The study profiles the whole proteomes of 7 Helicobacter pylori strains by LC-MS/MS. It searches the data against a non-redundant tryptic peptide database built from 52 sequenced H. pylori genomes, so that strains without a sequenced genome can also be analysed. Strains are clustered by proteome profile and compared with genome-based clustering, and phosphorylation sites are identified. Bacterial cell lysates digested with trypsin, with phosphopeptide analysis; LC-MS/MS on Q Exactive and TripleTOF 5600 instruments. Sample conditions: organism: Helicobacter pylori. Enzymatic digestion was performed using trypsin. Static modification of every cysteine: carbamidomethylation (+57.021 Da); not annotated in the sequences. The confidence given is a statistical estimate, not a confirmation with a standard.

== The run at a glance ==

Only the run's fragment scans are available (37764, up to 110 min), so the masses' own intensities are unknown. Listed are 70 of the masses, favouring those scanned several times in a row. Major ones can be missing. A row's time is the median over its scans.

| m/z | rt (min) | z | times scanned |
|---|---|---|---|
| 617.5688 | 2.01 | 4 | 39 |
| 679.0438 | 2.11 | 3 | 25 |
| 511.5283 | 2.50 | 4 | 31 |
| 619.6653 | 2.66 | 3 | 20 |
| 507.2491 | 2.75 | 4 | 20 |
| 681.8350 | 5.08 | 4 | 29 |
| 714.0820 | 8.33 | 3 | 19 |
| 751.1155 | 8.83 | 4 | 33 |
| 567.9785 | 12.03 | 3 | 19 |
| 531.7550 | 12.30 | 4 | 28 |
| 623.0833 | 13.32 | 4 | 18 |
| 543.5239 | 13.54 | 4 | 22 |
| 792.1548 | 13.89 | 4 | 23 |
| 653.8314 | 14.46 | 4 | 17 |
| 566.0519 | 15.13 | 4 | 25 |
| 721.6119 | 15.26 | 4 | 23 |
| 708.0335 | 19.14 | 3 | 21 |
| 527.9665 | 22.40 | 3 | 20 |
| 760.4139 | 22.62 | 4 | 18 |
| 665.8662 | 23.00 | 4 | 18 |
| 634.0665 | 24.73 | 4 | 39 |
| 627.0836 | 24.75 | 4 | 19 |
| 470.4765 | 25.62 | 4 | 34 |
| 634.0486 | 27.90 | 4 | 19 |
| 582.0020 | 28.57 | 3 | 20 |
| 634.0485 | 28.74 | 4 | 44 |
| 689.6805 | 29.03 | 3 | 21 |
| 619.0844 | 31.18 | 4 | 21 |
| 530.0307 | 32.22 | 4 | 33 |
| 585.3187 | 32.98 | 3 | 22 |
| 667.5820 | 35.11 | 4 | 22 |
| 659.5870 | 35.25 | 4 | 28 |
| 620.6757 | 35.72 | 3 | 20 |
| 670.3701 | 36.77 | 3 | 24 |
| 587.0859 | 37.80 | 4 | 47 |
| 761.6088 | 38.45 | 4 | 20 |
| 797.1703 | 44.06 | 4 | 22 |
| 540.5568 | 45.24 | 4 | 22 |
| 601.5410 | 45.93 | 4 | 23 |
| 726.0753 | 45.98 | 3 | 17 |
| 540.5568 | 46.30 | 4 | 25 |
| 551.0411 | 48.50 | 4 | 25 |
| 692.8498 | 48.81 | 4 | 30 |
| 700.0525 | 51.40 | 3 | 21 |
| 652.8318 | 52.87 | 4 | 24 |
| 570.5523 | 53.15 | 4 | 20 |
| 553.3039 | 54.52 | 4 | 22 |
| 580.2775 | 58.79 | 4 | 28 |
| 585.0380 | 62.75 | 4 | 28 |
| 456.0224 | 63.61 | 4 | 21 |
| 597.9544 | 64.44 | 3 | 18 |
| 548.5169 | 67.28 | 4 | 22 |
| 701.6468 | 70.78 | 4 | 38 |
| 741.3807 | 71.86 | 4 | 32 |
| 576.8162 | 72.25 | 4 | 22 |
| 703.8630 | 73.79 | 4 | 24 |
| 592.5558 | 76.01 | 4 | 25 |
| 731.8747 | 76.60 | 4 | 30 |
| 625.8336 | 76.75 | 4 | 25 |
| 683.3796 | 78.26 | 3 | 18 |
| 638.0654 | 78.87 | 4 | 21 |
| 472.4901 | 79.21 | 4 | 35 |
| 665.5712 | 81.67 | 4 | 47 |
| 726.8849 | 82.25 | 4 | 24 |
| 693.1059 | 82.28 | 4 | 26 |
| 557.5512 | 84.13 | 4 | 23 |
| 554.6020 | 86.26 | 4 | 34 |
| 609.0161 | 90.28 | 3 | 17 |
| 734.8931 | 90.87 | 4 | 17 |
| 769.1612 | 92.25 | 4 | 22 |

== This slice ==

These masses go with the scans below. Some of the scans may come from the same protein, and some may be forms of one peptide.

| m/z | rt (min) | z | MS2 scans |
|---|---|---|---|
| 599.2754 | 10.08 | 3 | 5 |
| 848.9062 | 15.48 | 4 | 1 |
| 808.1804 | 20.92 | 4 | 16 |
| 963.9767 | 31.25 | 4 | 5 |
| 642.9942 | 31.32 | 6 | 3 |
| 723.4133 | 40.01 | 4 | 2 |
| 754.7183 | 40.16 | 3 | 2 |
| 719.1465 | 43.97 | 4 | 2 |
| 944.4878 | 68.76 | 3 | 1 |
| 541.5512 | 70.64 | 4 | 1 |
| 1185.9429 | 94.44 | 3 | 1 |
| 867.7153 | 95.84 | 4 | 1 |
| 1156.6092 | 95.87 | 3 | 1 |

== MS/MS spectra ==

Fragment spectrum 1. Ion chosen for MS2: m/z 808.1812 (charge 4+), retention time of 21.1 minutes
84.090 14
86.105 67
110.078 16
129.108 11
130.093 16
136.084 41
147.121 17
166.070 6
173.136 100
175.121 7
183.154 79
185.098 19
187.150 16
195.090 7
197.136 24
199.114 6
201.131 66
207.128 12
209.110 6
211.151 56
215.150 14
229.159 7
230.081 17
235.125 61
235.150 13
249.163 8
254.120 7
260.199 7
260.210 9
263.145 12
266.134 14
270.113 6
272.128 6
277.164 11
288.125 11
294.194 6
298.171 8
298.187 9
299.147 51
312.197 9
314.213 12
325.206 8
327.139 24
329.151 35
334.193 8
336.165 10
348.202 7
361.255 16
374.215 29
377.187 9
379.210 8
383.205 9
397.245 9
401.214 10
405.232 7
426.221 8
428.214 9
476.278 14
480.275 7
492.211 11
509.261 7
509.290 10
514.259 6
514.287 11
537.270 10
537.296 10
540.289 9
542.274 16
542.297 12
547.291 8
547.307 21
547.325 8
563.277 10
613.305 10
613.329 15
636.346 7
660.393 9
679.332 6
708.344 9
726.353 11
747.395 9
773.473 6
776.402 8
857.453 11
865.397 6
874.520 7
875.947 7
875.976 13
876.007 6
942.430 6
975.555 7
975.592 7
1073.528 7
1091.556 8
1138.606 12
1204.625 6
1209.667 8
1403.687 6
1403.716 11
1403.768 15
Call: SLITTPIYYVNDVPHIGHAYTTLIADTLK (fairly confident, 90%)
Source protein: a variant or close relative of Methionine--tRNA ligase (metG, P56127)
Ions assigned:
mz,ion
260.199,y2
314.213,b3
397.245,b4-H2O
476.278,y4
547.307,y5
660.393,y6
773.473,y7
857.453,b15 2+
874.520,y8
875.976,y16 2+
975.555,y9
1209.667,y11
1403.768,y13

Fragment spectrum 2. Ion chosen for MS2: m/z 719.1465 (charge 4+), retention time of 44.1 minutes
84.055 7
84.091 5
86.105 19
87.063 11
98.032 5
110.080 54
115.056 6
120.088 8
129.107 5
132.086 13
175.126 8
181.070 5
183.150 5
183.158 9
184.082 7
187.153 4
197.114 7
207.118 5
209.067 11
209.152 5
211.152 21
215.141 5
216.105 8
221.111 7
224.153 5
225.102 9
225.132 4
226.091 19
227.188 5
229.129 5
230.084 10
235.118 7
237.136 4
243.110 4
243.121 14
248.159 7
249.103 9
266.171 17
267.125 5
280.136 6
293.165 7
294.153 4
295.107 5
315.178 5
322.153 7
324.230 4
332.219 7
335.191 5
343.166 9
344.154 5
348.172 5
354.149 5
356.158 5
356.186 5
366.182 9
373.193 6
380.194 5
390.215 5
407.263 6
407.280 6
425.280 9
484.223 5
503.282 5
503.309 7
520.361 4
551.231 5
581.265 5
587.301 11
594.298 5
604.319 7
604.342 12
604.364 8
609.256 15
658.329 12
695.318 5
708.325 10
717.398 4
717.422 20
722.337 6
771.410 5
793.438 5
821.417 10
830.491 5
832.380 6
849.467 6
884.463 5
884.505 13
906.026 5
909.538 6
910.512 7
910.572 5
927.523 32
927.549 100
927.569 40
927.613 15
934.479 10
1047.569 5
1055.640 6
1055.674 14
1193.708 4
Call: NQIDNLEHVLLASFSHKPIITLSQR (fairly confident, 90%)
Source protein: Adenosylmethionine-8-amino-7-oxononanoate aminotransferase (bioA, A0ABD4B529)
Ions assigned:
mz,ion
225.102,b2-H2O
243.110,b2
356.186,b3
373.193,y3-NH3
390.215,y3
604.342,y5
604.364,y16 3+
717.422,y6
906.026,y16 2+
909.538,y8-H2O
927.569,y8
1055.674,y9

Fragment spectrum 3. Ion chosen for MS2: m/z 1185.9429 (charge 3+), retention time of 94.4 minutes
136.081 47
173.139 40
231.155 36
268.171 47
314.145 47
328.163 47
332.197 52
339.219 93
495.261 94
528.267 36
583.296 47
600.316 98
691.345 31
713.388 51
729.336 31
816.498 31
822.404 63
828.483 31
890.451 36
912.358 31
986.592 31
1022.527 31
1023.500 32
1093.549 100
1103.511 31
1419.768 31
Call: LSVGLFGGIALAGTSWLNSEYVNLATVNNVYNAK (tentative, 60%)
Source protein: Helicobacter outer membrane protein (HPATCC43504_01085, A0AAD1DB28), if the peptide is right
Ions assigned:
mz,ion
328.163,int(VNN)
332.197,y3
495.261,y4
691.345,y6-NH3
713.388,b8-H2O
822.404,y7
1022.527,y9
1093.549,y10
1419.768,y13

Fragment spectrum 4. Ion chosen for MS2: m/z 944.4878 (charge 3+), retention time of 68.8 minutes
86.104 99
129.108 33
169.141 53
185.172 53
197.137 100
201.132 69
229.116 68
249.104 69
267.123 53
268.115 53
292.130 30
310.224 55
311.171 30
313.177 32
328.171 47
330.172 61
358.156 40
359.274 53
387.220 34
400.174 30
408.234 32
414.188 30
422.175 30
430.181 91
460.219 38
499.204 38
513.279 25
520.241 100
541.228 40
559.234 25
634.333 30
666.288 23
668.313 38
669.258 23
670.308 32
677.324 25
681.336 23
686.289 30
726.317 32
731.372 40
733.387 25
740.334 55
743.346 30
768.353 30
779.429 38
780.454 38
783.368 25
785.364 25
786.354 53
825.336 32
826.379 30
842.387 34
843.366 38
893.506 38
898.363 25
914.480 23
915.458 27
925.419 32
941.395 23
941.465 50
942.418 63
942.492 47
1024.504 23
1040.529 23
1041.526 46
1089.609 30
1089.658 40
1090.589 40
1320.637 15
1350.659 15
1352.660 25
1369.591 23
Call: EHYQQVGVVITDLEMPNVSGFEVLK (fairly confident, 90%)
Source protein: a variant or close relative of Chemotaxis protein CheV (F7218_05650, A0A3S9KDF8)
Ions assigned:
mz,ion
249.104,b2-H2O
359.274,y3
430.181,b3
669.258,b5-NH3
686.289,b5
733.387,b13-NH3 2+
768.353,b6-NH3
779.429,y7
785.364,b6
842.387,b7
941.465,b8
1040.529,b9
1089.609,y10
1352.660,b12-NH3

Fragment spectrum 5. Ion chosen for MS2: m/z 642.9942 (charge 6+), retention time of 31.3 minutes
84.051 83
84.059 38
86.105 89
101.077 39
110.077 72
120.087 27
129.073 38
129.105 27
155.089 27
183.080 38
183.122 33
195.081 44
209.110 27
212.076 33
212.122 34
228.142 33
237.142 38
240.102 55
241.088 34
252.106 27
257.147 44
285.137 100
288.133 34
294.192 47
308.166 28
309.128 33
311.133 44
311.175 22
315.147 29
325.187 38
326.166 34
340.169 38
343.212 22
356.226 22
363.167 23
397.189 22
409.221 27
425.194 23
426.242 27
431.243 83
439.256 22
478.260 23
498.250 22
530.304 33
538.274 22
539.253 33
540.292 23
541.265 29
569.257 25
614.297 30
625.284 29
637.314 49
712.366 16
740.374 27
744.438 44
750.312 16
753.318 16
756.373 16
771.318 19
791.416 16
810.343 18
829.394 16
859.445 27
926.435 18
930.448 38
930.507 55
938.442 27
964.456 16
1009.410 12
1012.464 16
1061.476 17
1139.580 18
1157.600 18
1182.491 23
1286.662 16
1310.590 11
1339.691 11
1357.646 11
Call: ETITNLNNSIAHFGTQEQQIQQAENIADTLVHFK (tentative, 60%)
Source protein: a variant or close relative of Helicobacter outer membrane protein (HPATCC43504_01085, A0AAD1DB28), if the peptide is right
Ions assigned:
mz,ion
257.147,y4-NH3 2+
326.166,b3-H2O
431.243,y3
530.304,y4
541.265,b5-H2O
744.438,y6
930.507,y8
1286.662,y11
1339.691,y12-H2O

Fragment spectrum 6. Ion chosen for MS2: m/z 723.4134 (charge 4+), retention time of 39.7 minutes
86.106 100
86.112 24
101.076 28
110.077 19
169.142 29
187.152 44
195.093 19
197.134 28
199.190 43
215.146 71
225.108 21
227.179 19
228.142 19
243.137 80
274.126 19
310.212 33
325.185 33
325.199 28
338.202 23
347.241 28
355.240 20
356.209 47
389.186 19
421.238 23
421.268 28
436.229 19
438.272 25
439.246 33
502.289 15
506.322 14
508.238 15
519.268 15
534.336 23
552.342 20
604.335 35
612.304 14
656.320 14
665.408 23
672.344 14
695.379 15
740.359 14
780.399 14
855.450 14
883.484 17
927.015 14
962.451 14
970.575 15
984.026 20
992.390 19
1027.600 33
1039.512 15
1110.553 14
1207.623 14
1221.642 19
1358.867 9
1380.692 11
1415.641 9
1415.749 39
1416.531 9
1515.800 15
Call: ELLTIIIQNPLNIGHGHGPLNLWSIK (tentative, 60%)
Source protein: hydroxymethylpyrimidine kinase (BCM300_00889, A0A238GVG5), if the peptide is right
Ions assigned:
mz,ion
243.137,b2
338.202,b3-H2O
552.342,b5-H2O
927.015,y17 2+
970.575,y8
984.026,y18 2+
1027.600,y9
1415.749,y13

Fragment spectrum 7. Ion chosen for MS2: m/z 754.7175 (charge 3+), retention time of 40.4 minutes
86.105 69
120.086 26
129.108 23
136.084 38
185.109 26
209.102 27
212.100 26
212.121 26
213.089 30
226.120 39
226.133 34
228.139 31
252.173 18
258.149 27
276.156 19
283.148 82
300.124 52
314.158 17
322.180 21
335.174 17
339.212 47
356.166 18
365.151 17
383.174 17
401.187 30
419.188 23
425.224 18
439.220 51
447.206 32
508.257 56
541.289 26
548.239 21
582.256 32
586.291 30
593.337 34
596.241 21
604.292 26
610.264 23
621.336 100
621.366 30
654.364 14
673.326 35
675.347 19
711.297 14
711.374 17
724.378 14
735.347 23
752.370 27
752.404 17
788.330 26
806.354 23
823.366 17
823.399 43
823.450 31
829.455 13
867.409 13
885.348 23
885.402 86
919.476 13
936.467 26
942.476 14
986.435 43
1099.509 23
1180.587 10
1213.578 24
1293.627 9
Call: PNAPQIMAILNLTPDSFYEK (confident, 98%)
Source protein: dihydropteroate synthase (folP, A0AAE7P5U1)
Ions assigned:
mz,ion
212.100,b2
258.149,y2-H2O
276.156,y2
439.220,y3
508.257,b5
586.291,y4
621.336,b6
654.364,int(PQIMAI)
673.326,y5
711.374,y12-H2O 2+
724.378,a7
735.347,b7-NH3
752.370,b7
823.399,b8
885.402,y7
919.476,b9-NH3
986.435,y8
1099.509,y9
1213.578,y10

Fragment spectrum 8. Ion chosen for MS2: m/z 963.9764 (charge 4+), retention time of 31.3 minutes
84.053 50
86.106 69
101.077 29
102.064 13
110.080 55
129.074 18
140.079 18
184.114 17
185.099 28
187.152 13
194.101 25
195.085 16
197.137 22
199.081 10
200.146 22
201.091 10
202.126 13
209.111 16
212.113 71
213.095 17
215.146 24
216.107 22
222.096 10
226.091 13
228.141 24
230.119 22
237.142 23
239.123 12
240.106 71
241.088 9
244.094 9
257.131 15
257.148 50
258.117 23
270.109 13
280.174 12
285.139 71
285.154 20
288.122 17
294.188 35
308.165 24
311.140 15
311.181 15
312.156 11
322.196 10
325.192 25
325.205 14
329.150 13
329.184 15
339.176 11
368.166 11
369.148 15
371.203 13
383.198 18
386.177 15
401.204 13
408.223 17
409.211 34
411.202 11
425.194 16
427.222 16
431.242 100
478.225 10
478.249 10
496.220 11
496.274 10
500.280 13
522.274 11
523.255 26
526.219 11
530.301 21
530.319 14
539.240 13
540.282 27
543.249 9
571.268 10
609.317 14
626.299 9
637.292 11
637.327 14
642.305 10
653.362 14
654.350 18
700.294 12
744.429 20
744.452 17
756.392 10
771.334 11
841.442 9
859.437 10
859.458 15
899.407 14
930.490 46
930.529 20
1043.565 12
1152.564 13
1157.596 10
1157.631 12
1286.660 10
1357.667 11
Call: ETITNLNNSIAHFGTQEQQIQQAENIADTLVHFK (tentative, 60%)
Source protein: a variant or close relative of Helicobacter outer membrane protein (HPATCC43504_01085, A0AAD1DB28), if the peptide is right
Ions assigned:
mz,ion
257.148,y4-NH3 2+
322.196,y5 2+
427.222,b4-H2O
431.242,y3
530.301,y4
654.350,b6-H2O
744.429,y6
841.442,y7-H2O
859.458,y7
930.490,y8
1043.565,y9
1157.631,y10
1286.660,y11

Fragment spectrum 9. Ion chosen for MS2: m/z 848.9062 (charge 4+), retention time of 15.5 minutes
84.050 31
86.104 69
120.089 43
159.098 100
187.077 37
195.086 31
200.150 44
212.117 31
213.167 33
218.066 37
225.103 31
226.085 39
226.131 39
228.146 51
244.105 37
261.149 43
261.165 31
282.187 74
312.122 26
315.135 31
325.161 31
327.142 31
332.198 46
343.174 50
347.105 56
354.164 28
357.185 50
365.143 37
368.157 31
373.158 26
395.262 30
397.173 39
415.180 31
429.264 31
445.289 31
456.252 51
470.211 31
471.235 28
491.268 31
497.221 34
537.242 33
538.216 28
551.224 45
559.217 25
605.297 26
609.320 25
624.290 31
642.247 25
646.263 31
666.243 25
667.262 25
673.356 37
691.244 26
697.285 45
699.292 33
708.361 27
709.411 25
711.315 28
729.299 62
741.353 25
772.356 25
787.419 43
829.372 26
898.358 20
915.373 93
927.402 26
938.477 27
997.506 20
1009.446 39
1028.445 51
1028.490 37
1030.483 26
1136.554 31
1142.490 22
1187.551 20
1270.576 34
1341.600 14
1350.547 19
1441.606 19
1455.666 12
Call: unidentified

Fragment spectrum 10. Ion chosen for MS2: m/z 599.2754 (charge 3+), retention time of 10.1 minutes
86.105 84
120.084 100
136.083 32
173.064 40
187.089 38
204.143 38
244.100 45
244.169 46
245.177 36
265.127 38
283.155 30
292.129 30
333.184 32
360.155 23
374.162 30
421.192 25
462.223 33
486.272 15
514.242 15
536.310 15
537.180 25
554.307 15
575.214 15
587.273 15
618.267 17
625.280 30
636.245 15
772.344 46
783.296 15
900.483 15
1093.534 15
Call: DGFGCVFLGAFYEEGK (fairly confident, 90%)
Source protein: Beta-lactamase (hcpA, A0AAE7P6U6)
Ions assigned:
mz,ion
292.129,a3
462.223,y4
537.180,b5
625.280,y5
636.245,b6
772.344,y6

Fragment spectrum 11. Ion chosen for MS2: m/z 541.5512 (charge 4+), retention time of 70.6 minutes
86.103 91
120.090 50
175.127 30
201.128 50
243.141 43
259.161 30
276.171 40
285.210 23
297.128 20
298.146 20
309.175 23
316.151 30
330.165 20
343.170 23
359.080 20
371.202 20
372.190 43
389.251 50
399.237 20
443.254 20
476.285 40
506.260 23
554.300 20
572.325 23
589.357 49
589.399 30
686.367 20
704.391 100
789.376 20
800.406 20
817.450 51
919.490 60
Call: KNEVTSFIEQGLLDLSITR (fairly confident, 90%)
Source protein: Methionine--tRNA ligase (metG, P56127)
Ions assigned:
mz,ion
243.141,b2
276.171,y2
316.151,int(DLS)
330.165,int(EVT)
372.190,b3
389.251,y3
476.285,y4
554.300,b5-H2O
589.357,y5
704.391,y6
789.376,b7-NH3
919.490,b8

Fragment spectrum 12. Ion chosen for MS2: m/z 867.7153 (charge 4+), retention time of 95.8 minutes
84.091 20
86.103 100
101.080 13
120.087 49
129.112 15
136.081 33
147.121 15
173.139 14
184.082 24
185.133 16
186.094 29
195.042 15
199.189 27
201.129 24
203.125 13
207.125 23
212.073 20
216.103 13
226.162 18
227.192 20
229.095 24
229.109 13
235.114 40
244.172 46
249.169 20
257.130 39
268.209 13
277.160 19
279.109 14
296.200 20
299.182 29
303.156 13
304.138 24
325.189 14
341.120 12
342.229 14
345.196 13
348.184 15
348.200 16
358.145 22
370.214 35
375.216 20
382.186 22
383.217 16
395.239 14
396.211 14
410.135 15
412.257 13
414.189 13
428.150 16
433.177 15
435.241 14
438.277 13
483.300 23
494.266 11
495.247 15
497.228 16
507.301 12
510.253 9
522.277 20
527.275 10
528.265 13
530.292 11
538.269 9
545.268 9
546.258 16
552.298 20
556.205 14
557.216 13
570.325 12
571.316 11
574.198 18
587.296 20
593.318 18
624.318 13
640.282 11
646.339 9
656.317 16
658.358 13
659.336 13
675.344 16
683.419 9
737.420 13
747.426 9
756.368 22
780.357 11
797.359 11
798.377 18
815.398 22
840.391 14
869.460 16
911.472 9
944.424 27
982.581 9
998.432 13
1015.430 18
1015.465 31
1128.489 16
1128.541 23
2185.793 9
Call: NNESEKLEALLSLIANALLQSSFLLYAFMPK (fairly confident, 90%)
Source protein: Methionine--tRNA ligase (metG, P56127)
Ions assigned:
mz,ion
229.095,b2
435.241,y7 2+
522.277,y4
556.205,b5-H2O
593.318,y5
656.317,b12-NH3 2+
756.368,y6
798.377,b7-NH3
815.398,b7
869.460,y7
944.424,b8
998.432,b9-NH3
1015.465,b9
1128.541,b10

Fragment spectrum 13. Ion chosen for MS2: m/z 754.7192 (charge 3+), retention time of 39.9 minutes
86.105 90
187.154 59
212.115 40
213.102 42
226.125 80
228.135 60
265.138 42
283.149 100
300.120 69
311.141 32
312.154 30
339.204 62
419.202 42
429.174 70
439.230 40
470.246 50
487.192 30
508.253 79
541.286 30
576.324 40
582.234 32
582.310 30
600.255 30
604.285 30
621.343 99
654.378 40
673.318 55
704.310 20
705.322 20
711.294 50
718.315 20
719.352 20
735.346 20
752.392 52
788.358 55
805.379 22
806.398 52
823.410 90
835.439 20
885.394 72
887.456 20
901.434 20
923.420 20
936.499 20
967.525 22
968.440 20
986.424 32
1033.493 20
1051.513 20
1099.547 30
Same precursor as scan 7. The peaks in common include scan 7's b5, b6, b8, y5 and y7.
Call: PNAPQIMAILNLTPDSFYEK (fairly confident, 90%)
Source protein: dihydropteroate synthase (folP, A0AAE7P5U1)
Ions assigned:
mz,ion
300.120,int(PDS)
339.204,int(PQI)
470.246,int(PQIM)
508.253,b5
621.343,b6
673.318,y5
735.346,b7-NH3
788.358,y6
806.398,b8-NH3
823.410,b8
885.394,y7
936.499,b9
968.440,y8-H2O
1099.547,y9

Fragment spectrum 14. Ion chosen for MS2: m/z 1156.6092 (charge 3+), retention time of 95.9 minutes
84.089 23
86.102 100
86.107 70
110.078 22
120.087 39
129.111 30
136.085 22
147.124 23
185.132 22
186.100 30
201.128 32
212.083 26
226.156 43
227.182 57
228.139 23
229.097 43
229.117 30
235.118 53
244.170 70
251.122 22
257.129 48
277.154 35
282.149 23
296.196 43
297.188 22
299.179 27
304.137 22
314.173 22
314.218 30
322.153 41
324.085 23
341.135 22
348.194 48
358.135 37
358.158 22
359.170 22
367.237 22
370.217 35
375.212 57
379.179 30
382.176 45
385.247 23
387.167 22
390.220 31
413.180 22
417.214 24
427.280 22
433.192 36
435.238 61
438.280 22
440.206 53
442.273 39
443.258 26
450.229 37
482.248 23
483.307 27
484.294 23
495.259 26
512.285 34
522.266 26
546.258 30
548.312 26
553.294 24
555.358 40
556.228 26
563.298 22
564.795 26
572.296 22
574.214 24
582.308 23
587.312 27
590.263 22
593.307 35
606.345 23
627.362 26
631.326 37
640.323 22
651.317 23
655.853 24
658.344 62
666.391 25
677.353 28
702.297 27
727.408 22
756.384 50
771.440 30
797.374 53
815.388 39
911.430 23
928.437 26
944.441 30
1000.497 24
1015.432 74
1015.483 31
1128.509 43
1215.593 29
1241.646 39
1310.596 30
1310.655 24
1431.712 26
Same neutral mass as scan 12, at another charge and at about the same time. Shared peaks include that scan's b2, b7, b8, b9, y4, y5, y6 and y7 2+.
Call: NNESEKLEALLSLIANALLQSSFLLYAFMPK (confident, 99%)
Source protein: Methionine--tRNA ligase (metG, P56127)
Ions assigned:
mz,ion
226.156,y2-H2O
229.097,b2
244.170,y2
314.173,int(LEA)
348.194,int(SFL)
358.135,b3
375.212,y3
382.176,int(YAF)
385.247,int(ALLS)
435.238,y7 2+
442.273,int(KLEA)
522.266,y4
564.795,b10 2+
574.214,b5
593.307,y5
702.297,b6
756.384,y6
797.374,b7-H2O
815.388,b7
944.441,b8
1015.483,b9
1241.646,b11
1310.655,b12-H2O
1431.712,y12

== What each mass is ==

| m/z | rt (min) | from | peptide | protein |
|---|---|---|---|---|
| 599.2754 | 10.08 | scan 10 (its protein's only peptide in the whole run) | DGFGCVFLGAFYEEGK | hcpA (rests on one peptide) |
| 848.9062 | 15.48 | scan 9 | unlabelled | - |
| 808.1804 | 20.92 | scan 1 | SLITTPIYYVNDVPHIGHAYTTLIADTLK | a variant or close relative of metG |
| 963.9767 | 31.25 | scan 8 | ETITNLNNSIAHFGTQEQQIQQAENIADTLVHFK (uncertain) | a variant or close relative of Helicobacter outer membrane protein (A0AAD1DB28), if the peptide is right |
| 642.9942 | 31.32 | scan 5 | ETITNLNNSIAHFGTQEQQIQQAENIADTLVHFK (uncertain) | a variant or close relative of Helicobacter outer membrane protein (A0AAD1DB28), if the peptide is right |
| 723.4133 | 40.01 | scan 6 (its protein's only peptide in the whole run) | ELLTIIIQNPLNIGHGHGPLNLWSIK (uncertain) | hydroxymethylpyrimidine kinase (A0A238GVG5), if the peptide is right (rests on one peptide) |
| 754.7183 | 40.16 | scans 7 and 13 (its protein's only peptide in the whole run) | PNAPQIMAILNLTPDSFYEK | folP (rests on one peptide) |
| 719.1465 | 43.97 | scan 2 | NQIDNLEHVLLASFSHKPIITLSQR | bioA |
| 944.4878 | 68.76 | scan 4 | EHYQQVGVVITDLEMPNVSGFEVLK | a variant or close relative of Chemotaxis protein CheV (A0A3S9KDF8) |
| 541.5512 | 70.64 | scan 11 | KNEVTSFIEQGLLDLSITR | metG |
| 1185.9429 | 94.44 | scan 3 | LSVGLFGGIALAGTSWLNSEYVNLATVNNVYNAK (uncertain) | Helicobacter outer membrane protein (A0AAD1DB28), if the peptide is right |
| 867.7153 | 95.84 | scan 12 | NNESEKLEALLSLIANALLQSSFLLYAFMPK | metG |
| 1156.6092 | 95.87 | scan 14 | NNESEKLEALLSLIANALLQSSFLLYAFMPK | metG |

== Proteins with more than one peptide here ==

- Scans 1, 11, 12 and 14: 3 peptides of Methionine--tRNA ligase (metG, P56127) or of its close relatives.